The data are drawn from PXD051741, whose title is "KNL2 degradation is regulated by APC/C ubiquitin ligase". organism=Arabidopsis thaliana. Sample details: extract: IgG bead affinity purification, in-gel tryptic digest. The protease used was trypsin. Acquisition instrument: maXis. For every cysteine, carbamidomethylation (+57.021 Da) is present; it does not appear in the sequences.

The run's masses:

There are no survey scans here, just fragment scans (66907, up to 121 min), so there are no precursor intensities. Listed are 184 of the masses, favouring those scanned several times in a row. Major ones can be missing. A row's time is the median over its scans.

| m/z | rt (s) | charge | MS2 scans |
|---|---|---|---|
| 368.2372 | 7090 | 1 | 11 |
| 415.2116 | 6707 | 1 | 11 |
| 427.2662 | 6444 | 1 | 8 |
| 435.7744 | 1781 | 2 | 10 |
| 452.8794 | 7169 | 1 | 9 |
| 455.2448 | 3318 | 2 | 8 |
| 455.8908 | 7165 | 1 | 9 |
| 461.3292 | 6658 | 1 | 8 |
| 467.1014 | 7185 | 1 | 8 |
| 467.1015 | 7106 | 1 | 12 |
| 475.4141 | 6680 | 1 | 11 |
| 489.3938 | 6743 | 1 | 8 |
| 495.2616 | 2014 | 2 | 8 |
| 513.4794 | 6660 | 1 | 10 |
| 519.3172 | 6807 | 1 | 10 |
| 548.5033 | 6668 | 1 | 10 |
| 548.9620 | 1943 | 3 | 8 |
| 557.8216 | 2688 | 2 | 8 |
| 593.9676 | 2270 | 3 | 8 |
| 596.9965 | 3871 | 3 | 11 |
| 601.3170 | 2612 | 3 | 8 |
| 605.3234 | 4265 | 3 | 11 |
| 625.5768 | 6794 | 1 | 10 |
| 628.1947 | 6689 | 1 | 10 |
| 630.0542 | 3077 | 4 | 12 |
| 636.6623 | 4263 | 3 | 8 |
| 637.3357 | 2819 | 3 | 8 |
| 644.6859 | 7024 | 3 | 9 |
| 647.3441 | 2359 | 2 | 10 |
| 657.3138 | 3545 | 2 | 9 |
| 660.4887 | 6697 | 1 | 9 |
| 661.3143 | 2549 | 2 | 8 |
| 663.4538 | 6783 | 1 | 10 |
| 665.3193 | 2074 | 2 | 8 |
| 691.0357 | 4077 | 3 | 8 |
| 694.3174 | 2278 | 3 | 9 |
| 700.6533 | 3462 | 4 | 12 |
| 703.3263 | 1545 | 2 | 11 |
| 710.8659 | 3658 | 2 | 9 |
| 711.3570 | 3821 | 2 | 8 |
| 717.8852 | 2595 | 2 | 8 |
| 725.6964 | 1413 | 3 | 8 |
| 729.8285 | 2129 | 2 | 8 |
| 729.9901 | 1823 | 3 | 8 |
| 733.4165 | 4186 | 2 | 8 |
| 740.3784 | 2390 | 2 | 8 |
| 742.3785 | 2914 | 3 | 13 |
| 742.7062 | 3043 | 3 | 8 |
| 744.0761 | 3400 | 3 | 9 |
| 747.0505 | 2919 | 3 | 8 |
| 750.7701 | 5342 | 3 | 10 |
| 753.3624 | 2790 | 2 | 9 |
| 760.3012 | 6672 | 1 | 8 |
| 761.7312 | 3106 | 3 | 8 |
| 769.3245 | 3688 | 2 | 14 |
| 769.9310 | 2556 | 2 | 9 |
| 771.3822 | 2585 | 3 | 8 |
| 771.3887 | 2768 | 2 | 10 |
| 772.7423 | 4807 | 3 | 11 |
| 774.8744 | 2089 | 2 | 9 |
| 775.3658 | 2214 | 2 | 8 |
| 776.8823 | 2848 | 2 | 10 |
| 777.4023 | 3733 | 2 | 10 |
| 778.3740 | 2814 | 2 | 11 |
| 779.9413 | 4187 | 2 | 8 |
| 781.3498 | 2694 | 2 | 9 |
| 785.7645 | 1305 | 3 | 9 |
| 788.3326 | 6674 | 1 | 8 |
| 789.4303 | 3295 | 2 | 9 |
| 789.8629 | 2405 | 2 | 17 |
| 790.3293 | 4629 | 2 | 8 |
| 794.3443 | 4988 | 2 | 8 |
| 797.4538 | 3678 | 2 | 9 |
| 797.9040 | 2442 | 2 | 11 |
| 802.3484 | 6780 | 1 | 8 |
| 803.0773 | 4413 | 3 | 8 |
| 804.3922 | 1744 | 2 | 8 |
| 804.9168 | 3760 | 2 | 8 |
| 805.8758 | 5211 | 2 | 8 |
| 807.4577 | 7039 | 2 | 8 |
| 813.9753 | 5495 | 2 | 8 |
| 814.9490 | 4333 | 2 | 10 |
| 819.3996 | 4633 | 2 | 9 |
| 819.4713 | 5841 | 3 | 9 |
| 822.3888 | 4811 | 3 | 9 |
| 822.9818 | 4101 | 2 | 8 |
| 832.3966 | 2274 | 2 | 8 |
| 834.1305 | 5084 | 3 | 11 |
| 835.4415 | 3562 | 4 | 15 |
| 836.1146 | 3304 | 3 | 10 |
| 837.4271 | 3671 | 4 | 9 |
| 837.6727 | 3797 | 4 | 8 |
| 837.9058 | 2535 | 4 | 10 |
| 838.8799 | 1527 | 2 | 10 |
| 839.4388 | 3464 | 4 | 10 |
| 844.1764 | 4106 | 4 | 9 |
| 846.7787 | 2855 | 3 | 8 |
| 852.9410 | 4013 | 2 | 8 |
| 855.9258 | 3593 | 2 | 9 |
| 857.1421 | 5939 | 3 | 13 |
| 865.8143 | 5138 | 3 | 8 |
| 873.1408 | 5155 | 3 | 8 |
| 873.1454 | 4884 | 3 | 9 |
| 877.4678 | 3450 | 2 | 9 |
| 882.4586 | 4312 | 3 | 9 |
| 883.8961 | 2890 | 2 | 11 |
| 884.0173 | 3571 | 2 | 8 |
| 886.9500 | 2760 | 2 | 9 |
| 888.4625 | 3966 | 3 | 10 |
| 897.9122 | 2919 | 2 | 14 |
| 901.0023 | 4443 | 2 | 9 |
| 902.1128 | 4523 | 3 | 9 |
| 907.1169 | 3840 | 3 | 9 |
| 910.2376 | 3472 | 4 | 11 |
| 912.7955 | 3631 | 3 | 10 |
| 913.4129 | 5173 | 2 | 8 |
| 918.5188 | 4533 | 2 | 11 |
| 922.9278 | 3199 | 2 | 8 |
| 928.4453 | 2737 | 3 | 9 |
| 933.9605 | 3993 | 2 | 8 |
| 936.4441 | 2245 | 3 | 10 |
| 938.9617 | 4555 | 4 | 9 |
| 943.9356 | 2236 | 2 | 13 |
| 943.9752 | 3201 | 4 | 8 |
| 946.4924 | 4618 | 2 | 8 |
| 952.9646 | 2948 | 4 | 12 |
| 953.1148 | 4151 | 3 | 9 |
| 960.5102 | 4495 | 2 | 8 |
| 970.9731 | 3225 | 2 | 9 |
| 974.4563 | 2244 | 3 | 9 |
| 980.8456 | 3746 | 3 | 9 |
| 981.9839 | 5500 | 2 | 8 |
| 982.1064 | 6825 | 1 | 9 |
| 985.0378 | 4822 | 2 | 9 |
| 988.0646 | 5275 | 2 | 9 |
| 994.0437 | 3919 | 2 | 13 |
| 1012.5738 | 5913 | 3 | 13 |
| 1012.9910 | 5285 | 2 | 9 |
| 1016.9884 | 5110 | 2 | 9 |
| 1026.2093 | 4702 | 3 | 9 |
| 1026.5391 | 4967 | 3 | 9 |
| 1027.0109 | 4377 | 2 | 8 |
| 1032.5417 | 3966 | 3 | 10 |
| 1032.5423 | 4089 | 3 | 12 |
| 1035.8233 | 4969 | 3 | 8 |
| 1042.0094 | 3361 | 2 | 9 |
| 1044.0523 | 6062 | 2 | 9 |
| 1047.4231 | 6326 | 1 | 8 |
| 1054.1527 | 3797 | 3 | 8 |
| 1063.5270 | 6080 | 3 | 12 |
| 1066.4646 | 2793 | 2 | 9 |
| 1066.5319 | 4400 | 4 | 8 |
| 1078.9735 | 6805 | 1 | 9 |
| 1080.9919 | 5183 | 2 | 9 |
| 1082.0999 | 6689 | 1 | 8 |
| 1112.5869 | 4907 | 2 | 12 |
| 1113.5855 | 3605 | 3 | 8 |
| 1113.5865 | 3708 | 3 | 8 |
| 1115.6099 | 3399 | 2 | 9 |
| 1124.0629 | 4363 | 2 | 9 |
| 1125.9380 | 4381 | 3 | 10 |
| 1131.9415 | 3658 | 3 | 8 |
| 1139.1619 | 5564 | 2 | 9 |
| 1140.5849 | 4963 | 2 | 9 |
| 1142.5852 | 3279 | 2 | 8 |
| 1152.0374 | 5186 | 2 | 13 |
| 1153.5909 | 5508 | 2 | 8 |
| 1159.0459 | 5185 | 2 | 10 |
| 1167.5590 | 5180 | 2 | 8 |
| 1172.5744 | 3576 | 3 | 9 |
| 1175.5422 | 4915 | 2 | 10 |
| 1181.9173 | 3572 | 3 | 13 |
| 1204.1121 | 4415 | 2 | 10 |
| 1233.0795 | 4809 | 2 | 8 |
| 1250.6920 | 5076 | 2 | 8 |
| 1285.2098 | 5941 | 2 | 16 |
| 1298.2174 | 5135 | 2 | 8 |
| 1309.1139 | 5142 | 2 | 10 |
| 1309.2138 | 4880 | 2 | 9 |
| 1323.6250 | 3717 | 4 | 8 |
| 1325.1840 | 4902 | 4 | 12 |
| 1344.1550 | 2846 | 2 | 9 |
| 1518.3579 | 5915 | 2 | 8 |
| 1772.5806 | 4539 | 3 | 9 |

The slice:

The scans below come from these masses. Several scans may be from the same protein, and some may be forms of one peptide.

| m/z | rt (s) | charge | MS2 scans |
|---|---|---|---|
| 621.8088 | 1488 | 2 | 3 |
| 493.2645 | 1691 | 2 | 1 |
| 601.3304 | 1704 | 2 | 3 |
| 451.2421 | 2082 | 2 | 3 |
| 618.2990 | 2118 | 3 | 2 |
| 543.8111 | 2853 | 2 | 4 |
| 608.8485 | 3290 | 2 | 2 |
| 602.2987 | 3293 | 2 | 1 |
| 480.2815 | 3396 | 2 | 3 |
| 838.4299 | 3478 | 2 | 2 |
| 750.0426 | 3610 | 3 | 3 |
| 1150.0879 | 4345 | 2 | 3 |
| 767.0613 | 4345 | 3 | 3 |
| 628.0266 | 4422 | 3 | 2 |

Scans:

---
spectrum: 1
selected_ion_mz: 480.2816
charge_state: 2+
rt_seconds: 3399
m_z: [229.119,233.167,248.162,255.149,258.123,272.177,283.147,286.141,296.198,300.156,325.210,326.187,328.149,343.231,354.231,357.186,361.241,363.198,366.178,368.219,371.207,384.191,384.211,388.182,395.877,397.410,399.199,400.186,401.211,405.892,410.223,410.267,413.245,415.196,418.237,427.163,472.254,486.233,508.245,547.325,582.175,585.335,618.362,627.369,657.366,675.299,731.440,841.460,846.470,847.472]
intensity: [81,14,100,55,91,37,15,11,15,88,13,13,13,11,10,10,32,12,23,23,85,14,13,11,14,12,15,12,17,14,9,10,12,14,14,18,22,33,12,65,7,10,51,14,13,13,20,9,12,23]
Candidate: LDLAWLTK (secure)
Assigned peaks: 229.119 [b2], 248.162 [y2], 300.156 [internal DLA], 343.231 [y3-H2O], 361.241 [y3], 371.207 [internal LAW], 413.245 [b4], 472.254 [internal AWLT], 486.233 [internal DLAW], 547.325 [y4], 618.362 [y5], 731.440 [y6], 846.470 [y7]

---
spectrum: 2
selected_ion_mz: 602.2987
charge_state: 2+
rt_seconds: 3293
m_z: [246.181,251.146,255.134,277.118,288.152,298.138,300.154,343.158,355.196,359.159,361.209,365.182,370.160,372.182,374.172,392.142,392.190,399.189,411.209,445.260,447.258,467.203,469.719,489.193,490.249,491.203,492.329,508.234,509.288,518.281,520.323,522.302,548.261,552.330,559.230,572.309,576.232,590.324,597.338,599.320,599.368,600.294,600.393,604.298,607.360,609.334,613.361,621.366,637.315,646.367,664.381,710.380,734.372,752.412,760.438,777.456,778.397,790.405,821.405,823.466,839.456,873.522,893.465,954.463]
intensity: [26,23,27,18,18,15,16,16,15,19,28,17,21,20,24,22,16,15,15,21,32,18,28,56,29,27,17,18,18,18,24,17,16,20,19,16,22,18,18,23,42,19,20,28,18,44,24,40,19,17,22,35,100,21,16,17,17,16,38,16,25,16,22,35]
Candidate: (-17.03)-QASLSPFEDVK (secure)
Assigned peaks: 246.181 [y2], 361.209 [y3], 365.182 [b4-H2O], 411.209 [y7++], 490.249 [y4], 637.315 [y5], 734.372 [y6], 821.405 [y7]

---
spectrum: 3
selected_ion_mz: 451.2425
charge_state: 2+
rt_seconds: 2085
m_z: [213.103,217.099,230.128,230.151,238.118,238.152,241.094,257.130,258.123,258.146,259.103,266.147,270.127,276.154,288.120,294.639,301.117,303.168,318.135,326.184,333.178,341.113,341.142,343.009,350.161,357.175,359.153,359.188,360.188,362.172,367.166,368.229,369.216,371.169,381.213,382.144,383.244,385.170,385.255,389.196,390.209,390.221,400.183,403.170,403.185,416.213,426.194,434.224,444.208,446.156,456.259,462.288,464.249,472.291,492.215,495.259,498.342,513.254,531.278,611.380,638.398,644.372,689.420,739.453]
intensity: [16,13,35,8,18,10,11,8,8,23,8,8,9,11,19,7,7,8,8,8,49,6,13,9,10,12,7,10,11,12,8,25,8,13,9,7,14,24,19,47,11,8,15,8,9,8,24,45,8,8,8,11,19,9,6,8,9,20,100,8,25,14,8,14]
Candidate: WALPTGEK (secure)
Assigned peaks: 230.128 [a2], 258.123 [b2], 258.146 [y2-H2O], 266.147 [y5++], 276.154 [y2], 288.120 [internal TGE], 333.178 [y3], 369.216 [internal LPTG], 385.170 [internal PTGE], 416.213 [y4-H2O], 434.224 [y4], 531.278 [y5], 644.372 [y6]

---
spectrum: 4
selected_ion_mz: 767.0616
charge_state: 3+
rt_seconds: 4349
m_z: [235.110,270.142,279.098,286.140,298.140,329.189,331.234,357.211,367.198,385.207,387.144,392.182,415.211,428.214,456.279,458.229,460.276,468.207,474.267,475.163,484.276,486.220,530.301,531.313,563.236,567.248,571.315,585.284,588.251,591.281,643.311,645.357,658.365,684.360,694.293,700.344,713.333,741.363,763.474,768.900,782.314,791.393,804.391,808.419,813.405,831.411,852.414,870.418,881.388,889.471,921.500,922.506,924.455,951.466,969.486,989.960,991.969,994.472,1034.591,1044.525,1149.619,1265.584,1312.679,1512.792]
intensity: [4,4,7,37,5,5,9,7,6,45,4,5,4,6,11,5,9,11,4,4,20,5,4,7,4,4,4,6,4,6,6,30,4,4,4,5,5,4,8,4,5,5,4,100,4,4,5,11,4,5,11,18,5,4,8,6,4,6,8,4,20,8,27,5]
Candidate: GVEVVSESTVYDLIYNAELAK (secure)
Assigned peaks: 279.098 [internal YD], 286.140 [b3], 331.234 [y3], 357.211 [a4], 367.198 [b4-H2O], 385.207 [b4], 392.182 [internal YDL], 428.214 [internal NAEL], 456.279 [a5], 460.276 [y4], 484.276 [b5], 531.313 [y5], 645.357 [y6], 700.344 [b7], 791.393 [y7-NH3], 808.419 [y7], 870.418 [b9-H2O], 921.500 [y8], 969.486 [b10-H2O], 1034.591 [y9], 1149.619 [y10], 1265.584 [b12], 1312.679 [y11], 1512.792 [y13]

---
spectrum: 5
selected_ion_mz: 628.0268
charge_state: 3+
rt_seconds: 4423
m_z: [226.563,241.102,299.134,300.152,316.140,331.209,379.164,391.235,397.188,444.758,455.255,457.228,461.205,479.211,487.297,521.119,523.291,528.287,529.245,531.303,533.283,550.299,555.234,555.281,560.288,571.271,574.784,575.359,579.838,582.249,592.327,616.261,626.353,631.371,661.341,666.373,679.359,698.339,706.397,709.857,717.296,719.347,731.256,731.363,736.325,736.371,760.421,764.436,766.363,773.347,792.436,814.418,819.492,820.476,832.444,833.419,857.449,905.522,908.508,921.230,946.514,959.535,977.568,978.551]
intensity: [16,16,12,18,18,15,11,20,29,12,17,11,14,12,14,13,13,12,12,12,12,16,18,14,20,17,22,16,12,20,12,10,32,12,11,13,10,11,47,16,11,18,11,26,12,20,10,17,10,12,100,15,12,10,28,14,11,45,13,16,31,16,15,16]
Candidate: LVGHSLGGAIASLMAIMLK (probable)
Assigned peaks: 391.235 [y3], 444.758 [y8-H2O++], 487.297 [y4-NH3], 523.291 [b12-H2O++], 575.359 [y5], 579.838 [b13-H2O++], 706.397 [y6], 764.436 [a9], 792.436 [b9], 819.492 [y7], 905.522 [b10], 959.535 [y9-H2O], 977.568 [y9]

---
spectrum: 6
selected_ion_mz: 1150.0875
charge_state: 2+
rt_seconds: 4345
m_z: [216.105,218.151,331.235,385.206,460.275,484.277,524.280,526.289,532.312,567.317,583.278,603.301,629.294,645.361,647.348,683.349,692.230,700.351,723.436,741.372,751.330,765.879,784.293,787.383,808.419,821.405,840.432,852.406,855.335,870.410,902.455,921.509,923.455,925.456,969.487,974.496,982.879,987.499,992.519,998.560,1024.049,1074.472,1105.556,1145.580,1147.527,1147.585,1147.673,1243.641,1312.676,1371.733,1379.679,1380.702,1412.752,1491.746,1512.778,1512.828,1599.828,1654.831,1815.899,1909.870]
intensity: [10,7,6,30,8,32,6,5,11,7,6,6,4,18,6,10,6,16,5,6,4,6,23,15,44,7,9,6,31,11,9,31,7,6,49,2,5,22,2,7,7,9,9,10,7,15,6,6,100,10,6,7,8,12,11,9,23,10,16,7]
Same neutral mass as scan 4, in a different charge state and at about the same time. The peaks in common include that scan's b7, y3, y4, y6, y7, y8, y11 and y13.
Candidate: GVEVVSESTVYDLIYNAELAK (secure)
Assigned peaks: 218.151 [y2], 331.235 [y3], 385.206 [b4], 460.275 [y4], 484.277 [b5], 645.361 [y6], 700.351 [b7], 787.383 [b8], 808.419 [y7], 870.410 [b9-H2O], 921.509 [y8], 969.487 [b10-H2O], 987.499 [b10], 1312.676 [y11], 1491.746 [b14], 1512.778 [y13], 1599.828 [y14], 1654.831 [b15], 1815.899 [y16]

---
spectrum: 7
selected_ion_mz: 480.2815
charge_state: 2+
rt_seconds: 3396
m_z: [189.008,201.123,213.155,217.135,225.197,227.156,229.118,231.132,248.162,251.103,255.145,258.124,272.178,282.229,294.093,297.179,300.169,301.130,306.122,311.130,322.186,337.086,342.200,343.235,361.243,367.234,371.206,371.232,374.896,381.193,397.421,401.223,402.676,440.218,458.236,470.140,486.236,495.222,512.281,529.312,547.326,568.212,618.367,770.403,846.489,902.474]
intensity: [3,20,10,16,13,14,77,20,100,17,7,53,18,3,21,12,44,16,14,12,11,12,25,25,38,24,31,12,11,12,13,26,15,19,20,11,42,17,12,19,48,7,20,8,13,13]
Same precursor as scan 1 and at about the same time. The peaks in common include scan 1's b2, y2, y3, y4 and y5.
Candidate: LDLAWLTK (secure)
Assigned peaks: 201.123 [a2], 229.118 [b2], 231.132 [y2-NH3], 248.162 [y2], 342.200 [b3], 343.235 [y3-H2O], 361.243 [y3], 371.206 [internal LAW], 486.236 [internal DLAW], 529.312 [y4-H2O], 547.326 [y4], 618.367 [y5]

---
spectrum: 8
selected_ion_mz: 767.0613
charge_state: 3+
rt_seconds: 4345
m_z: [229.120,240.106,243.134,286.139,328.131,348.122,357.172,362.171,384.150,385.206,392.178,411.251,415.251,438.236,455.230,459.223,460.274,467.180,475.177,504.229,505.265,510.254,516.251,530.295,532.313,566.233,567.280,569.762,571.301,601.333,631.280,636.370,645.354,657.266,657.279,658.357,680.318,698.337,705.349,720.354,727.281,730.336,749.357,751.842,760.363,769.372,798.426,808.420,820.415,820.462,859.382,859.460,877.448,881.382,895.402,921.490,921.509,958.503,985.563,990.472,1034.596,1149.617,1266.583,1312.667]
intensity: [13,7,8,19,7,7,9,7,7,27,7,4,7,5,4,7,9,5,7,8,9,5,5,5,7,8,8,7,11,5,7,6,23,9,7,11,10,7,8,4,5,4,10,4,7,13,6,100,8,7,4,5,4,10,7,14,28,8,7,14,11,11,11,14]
Same precursor as scan 4 and at about the same time. Recurring here: scan 4's b4, y4, y6, y7, y8, y9, y10 and y11.
Candidate: GVEVVSESTVYDLIYNAELAK (secure)
Assigned peaks: 243.134 [internal EL], 286.139 [b3], 385.206 [b4], 392.178 [internal YDL], 460.274 [y4], 505.265 [internal YDLI], 571.301 [b6], 645.354 [y6], 769.372 [b8-H2O], 808.420 [y7], 921.509 [y8], 1034.596 [y9], 1149.617 [y10], 1312.667 [y11]

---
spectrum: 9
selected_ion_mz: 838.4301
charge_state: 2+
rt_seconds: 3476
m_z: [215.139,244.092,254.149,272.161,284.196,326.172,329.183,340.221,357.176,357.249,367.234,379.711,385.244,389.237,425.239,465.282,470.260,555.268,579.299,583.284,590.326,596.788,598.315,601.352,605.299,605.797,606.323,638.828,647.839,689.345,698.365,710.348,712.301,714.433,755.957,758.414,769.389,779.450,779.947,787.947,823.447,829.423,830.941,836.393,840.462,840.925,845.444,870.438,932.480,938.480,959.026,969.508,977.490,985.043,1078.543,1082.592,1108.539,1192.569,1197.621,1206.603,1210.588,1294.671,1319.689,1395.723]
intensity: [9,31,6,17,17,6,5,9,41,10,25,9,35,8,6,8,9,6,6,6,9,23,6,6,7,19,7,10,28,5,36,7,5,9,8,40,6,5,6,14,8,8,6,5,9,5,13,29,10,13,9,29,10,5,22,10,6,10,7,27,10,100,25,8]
Candidate: NEILQTDWTSVIEK (probable)
Assigned peaks: 244.092 [b2], 329.183 [a3], 357.176 [b3], 389.237 [y3], 470.260 [b4], 598.315 [b5], 829.423 [p-H2O++], 845.444 [y7-NH3], 977.490 [y8], 1078.543 [y9], 1206.603 [y10], 1319.689 [y11]

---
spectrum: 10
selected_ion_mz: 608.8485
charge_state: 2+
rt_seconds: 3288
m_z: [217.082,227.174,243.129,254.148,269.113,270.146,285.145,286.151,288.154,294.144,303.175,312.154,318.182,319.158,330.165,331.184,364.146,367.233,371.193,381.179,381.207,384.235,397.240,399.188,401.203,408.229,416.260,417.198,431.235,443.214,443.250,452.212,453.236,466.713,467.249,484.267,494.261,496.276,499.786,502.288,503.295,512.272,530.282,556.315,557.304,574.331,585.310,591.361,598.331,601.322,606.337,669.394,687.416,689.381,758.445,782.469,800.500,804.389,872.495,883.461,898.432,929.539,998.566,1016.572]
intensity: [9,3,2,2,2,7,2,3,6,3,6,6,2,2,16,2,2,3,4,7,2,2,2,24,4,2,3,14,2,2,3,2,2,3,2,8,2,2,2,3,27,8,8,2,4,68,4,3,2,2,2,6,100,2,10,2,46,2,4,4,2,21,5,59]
Candidate: SLSEIIASIQR (secure)
Assigned peaks: 217.082 [internal SE], 227.174 [internal II], 270.146 [b3-H2O], 286.151 [y2-NH3], 288.154 [b3], 303.175 [y2], 312.154 [internal LSE-H2O], 330.165 [internal LSE], 399.188 [b4-H2O], 416.260 [y3], 417.198 [b4], 443.250 [internal LSEI], 499.786 [y9-H2O++], 502.288 [a5], 503.295 [y4], 512.272 [b5-H2O], 530.282 [b5], 556.315 [y5-H2O], 557.304 [y5-NH3], 574.331 [y5], 687.416 [y6], 800.500 [y7], 929.539 [y8], 998.566 [y9-H2O], 1016.572 [y9]

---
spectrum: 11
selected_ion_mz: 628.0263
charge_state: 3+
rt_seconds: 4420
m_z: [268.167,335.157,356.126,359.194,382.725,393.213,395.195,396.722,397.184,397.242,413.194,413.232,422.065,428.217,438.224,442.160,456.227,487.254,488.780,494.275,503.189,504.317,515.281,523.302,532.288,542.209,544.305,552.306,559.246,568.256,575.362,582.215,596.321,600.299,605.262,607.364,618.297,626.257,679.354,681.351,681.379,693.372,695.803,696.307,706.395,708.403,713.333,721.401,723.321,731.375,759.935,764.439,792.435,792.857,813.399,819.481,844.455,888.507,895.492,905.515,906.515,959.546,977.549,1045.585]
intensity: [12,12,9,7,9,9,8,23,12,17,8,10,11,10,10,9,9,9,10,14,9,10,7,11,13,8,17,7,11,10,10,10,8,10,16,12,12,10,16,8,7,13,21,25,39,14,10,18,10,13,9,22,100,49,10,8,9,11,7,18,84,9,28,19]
Same precursor as scan 5 and at about the same time. The peaks in common include scan 5's b9, b10, y5, y6, y7 and y9.
Candidate: LVGHSLGGAIASLMAIMLK (secure)
Assigned peaks: 396.722 [b9++], 488.780 [b11++], 494.275 [b5], 504.317 [y4], 523.302 [b12-H2O++], 532.288 [b12++], 575.362 [y5], 607.364 [b6], 706.395 [y6], 721.401 [b8], 764.439 [a9], 792.435 [b9], 819.481 [y7], 888.507 [y8-H2O], 905.515 [b10], 906.515 [y8], 959.546 [y9-H2O], 977.549 [y9], 1045.585 [b12-H2O]

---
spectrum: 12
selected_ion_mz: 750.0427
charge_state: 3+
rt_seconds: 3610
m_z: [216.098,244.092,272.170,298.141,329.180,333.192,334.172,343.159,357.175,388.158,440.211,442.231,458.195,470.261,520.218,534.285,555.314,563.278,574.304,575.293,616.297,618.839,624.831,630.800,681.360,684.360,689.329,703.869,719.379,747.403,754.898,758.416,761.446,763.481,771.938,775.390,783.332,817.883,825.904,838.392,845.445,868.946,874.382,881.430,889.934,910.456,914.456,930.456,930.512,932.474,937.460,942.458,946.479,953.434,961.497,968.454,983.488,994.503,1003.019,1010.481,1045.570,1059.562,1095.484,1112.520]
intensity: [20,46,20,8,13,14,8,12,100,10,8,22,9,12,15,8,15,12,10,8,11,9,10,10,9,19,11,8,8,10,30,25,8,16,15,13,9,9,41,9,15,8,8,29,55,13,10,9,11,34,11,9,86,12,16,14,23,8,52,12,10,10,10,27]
Relative to scan 9, this peptide measures about 572.26 Da heavier. Shared peaks include that scan's b2, b3 and b4. Shifted by that mass: scan 9's y3 to 961.497 (y7 here).
Candidate: NEILQTDWTSVIEKEEWK (secure)
Assigned peaks: 216.098 [a2], 244.092 [b2], 329.180 [a3], 333.192 [y2], 357.175 [b3], 470.261 [b4], 574.304 [y9++], 624.831 [y10++], 681.360 [b6-H2O], 719.379 [y5], 775.390 [y12++], 825.904 [y13++], 881.430 [y14-NH3++], 889.934 [y14++], 937.460 [y15-H2O++], 946.479 [y15++], 961.497 [y7], 994.503 [y16-NH3++], 1003.019 [y16++]

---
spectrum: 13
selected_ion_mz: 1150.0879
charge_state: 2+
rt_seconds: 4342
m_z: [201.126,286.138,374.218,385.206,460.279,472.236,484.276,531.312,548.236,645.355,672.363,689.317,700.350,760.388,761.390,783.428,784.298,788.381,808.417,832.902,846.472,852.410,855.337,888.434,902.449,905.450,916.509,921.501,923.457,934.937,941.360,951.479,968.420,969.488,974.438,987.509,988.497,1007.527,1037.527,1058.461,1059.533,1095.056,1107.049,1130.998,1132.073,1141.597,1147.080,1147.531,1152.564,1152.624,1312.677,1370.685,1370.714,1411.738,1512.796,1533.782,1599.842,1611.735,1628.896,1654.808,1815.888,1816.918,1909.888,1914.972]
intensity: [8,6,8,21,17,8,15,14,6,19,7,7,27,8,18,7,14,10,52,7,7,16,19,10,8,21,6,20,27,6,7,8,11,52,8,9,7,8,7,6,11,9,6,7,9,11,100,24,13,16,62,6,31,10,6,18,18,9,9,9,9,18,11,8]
The same precursor as scan 6 and at about the same time. Shared peaks include that scan's y4, y6, y7, y8, y11, y13, y14 and y16.
Candidate: GVEVVSESTVYDLIYNAELAK (secure)
Assigned peaks: 201.126 [y2-NH3], 286.138 [b3], 385.206 [b4], 460.279 [y4], 484.276 [b5], 531.312 [y5], 645.355 [y6], 700.350 [b7], 808.417 [y7], 888.434 [b9], 921.501 [y8], 969.488 [b10-H2O], 987.509 [b10], 1007.527 [y18++], 1141.597 [p-NH3++], 1312.677 [y11], 1411.738 [y12], 1512.796 [y13], 1599.842 [y14], 1654.808 [b15], 1815.888 [y16], 1914.972 [y17]

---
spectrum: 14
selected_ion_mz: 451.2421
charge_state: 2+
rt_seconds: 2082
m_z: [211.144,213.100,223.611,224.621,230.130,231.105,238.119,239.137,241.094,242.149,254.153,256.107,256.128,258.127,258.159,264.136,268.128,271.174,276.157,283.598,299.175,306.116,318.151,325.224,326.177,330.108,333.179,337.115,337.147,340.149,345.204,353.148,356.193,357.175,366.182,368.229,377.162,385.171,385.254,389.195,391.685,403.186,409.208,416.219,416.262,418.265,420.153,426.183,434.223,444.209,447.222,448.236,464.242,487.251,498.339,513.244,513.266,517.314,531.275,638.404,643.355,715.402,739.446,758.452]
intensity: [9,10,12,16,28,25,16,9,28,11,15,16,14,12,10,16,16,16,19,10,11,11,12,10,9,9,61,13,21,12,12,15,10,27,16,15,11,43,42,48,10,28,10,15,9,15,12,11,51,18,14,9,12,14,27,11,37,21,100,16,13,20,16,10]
Same precursor as scan 3 and at about the same time. The peaks in common include that scan's b2, y2, y3, y4 and y5.
Candidate: WALPTGEK (secure)
Assigned peaks: 230.130 [a2], 258.127 [b2], 276.157 [y2], 333.179 [y3], 385.171 [internal PTGE], 416.219 [y4-H2O], 434.223 [y4], 513.266 [y5-H2O], 531.275 [y5], 715.402 [y7]

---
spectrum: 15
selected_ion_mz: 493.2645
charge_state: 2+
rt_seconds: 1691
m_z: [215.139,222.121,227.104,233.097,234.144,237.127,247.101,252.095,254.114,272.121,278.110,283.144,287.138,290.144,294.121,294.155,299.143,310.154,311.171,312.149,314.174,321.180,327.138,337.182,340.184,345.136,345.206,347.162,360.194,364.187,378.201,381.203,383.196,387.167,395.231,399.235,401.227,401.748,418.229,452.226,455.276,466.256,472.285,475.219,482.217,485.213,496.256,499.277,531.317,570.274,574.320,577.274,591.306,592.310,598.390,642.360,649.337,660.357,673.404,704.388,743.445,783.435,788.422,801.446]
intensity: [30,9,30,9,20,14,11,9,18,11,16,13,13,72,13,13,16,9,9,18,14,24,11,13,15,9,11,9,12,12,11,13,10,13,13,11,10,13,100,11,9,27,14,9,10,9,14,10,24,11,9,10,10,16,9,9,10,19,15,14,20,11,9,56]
Candidate: EVPEIPSSK (secure)
Assigned peaks: 234.144 [y2], 321.180 [y3], 418.229 [y4], 531.317 [y5], 660.357 [y6]

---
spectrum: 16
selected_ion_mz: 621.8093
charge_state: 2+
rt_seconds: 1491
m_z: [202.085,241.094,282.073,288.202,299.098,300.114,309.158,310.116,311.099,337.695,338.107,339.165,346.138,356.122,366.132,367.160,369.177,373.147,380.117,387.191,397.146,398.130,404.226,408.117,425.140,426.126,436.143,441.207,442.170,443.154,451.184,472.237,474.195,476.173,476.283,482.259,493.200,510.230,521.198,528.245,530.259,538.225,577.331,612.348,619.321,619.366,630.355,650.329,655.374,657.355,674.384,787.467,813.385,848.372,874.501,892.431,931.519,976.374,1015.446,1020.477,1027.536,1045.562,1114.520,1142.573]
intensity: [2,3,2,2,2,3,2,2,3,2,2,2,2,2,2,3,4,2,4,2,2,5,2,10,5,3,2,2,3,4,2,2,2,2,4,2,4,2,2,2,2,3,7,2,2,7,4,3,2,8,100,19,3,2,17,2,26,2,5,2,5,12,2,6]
Candidate: KVSDYANFGNK (probable)
Assigned peaks: 650.329 [y6], 813.385 [y7], 1015.446 [y9], 1114.520 [y10]

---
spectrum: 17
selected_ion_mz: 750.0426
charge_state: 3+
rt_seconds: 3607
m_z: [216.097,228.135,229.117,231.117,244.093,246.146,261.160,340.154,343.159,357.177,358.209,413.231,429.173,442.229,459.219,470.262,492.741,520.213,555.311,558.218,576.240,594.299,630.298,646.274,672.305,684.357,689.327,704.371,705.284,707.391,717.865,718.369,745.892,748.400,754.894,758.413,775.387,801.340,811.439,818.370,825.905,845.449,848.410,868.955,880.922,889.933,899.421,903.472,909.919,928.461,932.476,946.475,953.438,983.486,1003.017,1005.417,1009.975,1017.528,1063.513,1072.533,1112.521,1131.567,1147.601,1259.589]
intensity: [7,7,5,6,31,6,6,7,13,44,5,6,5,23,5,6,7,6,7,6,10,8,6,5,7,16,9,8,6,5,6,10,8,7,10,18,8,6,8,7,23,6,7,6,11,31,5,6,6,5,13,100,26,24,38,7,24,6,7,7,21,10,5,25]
Same precursor as scan 12 and at about the same time. Recurring here: that scan's b2, b3, b4, y12++, y13++, y14++, y15++ and y16++.
Candidate: NEILQTDWTSVIEKEEWK (probable)
Assigned peaks: 216.097 [a2], 244.093 [b2], 340.154 [b3-NH3], 357.177 [b3], 470.262 [b4], 717.865 [y11++], 718.369 [y11++ M+1], 775.387 [y12++], 825.905 [y13++], 848.410 [y6], 880.922 [y14-H2O++], 889.933 [y14++], 946.475 [y15++], 1003.017 [y16++], 1147.601 [y9]

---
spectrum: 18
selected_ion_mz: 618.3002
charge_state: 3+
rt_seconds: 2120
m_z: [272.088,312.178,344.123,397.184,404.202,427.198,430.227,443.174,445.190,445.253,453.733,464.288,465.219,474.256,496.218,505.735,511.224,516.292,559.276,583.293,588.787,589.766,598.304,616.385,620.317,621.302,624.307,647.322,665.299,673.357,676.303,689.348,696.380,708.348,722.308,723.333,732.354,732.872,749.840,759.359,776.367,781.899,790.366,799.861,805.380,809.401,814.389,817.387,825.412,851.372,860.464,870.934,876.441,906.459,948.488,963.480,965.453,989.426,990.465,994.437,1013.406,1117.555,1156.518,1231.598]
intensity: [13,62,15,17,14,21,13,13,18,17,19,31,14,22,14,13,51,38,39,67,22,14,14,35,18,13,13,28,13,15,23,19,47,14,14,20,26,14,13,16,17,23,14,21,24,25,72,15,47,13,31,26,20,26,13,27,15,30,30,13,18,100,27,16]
Candidate: DSSVMRPGYYIGVDHR picked at isotope +1 (secure)
Assigned peaks: 272.088 [b3-H2O], 312.178 [y2], 427.198 [y3], 430.227 [y7++], 583.293 [y5], 588.787 [y10++], 676.303 [b6], 696.380 [y6], 732.354 [y12++], 781.899 [y13++], 825.412 [y14++], 1156.518 [b10]

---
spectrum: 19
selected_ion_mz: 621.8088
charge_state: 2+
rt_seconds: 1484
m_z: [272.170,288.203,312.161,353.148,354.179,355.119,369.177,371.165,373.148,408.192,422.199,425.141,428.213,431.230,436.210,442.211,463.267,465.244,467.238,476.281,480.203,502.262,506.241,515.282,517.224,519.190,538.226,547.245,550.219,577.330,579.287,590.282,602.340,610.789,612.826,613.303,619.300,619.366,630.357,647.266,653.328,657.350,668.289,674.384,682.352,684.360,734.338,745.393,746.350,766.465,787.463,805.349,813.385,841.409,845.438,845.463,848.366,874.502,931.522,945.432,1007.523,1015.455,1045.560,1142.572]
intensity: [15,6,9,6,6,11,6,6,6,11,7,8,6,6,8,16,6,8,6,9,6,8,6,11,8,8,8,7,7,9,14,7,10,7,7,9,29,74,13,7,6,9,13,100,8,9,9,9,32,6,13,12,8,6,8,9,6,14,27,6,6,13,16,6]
Candidate: KVSDYANFGNK (probable)
Assigned peaks: 465.244 [y4], 579.287 [y5], 613.303 [p-NH3++], 813.385 [y7], 1015.455 [y9]

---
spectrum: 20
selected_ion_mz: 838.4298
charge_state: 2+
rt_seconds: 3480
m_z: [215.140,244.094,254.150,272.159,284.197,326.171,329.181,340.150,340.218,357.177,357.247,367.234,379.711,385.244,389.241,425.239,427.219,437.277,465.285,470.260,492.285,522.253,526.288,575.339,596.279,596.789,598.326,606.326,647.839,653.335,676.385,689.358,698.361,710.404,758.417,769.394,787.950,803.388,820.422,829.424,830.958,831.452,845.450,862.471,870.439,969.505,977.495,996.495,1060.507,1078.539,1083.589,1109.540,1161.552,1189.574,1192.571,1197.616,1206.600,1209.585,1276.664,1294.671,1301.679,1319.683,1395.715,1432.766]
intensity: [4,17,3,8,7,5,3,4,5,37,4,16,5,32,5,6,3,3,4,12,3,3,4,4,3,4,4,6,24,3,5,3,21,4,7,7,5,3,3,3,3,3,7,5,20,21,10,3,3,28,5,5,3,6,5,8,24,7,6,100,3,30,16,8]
The same precursor as scan 9 and at about the same time. Shared peaks include that scan's b3, b4, b5, y3, y8, y9, y10 and y11.
Candidate: NEILQTDWTSVIEK (secure)
Assigned peaks: 244.094 [b2], 329.181 [a3], 340.150 [b3-NH3], 357.177 [b3], 389.241 [y3], 470.260 [b4], 575.339 [y5], 598.326 [b5], 676.385 [y6], 829.424 [p-H2O++], 862.471 [y7], 977.495 [y8], 1078.539 [y9], 1189.574 [y10-NH3], 1206.600 [y10], 1301.679 [y11-H2O], 1319.683 [y11], 1432.766 [y12]

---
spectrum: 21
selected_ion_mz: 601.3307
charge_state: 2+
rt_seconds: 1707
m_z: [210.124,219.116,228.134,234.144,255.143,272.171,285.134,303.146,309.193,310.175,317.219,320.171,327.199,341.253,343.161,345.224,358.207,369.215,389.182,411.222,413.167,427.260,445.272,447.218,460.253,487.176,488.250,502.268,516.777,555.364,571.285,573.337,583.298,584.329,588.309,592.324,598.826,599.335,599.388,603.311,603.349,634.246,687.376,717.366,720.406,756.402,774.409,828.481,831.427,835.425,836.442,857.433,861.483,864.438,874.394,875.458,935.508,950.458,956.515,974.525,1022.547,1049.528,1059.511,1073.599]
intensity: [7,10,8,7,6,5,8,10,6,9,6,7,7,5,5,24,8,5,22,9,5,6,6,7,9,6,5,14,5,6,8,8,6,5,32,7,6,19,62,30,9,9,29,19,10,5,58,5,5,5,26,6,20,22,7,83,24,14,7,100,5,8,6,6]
Candidate: QVVTSVQDVAR (secure)
Assigned peaks: 210.124 [b2-H2O], 228.134 [b2], 309.193 [b3-H2O], 310.175 [b3-NH3], 327.199 [b3], 343.161 [internal VQD], 345.224 [y3], 411.222 [b4-NH3], 460.253 [y4], 571.285 [y5-NH3], 588.309 [y5], 592.324 [p-H2O++], 687.376 [y6], 756.402 [y7-H2O], 774.409 [y7], 857.433 [b8], 875.458 [y8], 974.525 [y9], 1073.599 [y10]

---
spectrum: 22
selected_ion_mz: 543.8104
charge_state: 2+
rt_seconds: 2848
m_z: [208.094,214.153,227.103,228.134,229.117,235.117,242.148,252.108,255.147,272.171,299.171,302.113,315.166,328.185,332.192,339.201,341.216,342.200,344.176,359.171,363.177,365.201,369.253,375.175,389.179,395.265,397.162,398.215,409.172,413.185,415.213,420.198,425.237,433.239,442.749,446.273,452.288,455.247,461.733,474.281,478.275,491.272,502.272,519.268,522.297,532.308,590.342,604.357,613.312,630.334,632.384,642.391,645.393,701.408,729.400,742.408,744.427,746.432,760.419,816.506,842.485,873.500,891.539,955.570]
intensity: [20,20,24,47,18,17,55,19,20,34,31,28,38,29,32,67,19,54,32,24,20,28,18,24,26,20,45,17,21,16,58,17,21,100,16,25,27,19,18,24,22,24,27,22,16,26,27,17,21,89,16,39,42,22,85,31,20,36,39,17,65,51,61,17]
Candidate: NVLDLVTNAK (secure)
Assigned peaks: 315.166 [y3-NH3], 332.192 [y3], 433.239 [y4], 478.275 [y9-NH3++], 532.308 [y5], 645.393 [y6], 742.408 [y7-H2O], 760.419 [y7], 873.500 [y8]

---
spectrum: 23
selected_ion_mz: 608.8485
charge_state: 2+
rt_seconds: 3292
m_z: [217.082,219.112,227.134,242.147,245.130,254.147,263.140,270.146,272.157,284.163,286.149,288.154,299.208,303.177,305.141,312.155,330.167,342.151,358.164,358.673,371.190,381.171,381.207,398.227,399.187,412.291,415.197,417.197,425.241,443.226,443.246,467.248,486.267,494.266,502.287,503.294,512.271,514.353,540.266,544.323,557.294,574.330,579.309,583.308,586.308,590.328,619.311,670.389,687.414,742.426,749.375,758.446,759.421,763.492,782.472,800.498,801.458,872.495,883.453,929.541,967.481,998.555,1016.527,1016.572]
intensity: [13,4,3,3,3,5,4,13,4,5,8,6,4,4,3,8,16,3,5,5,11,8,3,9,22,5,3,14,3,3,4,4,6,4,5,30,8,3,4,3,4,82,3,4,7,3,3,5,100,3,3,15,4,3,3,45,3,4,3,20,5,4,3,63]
Same precursor as scan 10 and at about the same time. The peaks in common include scan 10's b4, y2, y4, y5, y6, y7, y8 and y9.
Candidate: SLSEIIASIQR (secure)
Assigned peaks: 217.082 [internal SE], 270.146 [b3-H2O], 286.149 [y2-NH3], 288.154 [b3], 303.177 [y2], 312.155 [internal LSE-H2O], 330.167 [internal LSE], 399.187 [b4-H2O], 417.197 [b4], 443.246 [internal LSEI], 486.267 [y4-NH3], 503.294 [y4], 512.271 [b5-H2O], 574.330 [y5], 670.389 [y6-NH3], 687.414 [y6], 800.498 [y7], 929.541 [y8], 998.555 [y9-H2O], 1016.572 [y9]

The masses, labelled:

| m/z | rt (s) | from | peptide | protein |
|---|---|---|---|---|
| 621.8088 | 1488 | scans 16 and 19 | KVSDYANFGNK | MHK10.17 |
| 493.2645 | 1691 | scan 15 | EVPEIPSSK | MHK10.17 |
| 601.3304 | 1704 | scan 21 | QVVTSVQDVAR | MHK10.17 |
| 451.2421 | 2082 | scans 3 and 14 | WALPTGEK | MHK10.17 |
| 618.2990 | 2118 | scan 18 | DSSVMRPGYYIGVDHR picked at isotope +1 | MHK10.17 |
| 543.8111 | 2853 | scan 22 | NVLDLVTNAK | MHK10.17 |
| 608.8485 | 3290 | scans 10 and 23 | SLSEIIASIQR | MHK10.17 |
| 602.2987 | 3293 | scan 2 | (-17.03)-QASLSPFEDVK | MHK10.17 |
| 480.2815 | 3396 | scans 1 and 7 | LDLAWLTK | MHK10.17 |
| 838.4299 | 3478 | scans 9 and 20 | NEILQTDWTSVIEK | MHK10.17 |
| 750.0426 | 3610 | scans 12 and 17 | NEILQTDWTSVIEKEEWK | MHK10.17 |
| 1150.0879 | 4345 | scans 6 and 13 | GVEVVSESTVYDLIYNAELAK | MHK10.17 |
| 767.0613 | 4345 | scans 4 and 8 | GVEVVSESTVYDLIYNAELAK | MHK10.17 |
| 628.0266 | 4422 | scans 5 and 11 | LVGHSLGGAIASLMAIMLK | MHK10.17 |

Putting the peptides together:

- Scans 1, 2, 3, 4, 5, 6, 7, 8, 9, 10, 11, 12, 13, 14, 15, 16, 17, 18, 19, 20, 21, 22 and 23: 13 peptides of Alpha/beta-Hydrolases superfamily protein (MHK10.17, F4IN30). These scans cover residues 99-106, 117-124, 131-141, 165-196, 223-238, 307-325, 385-434 and 436-444 of its 546 residues.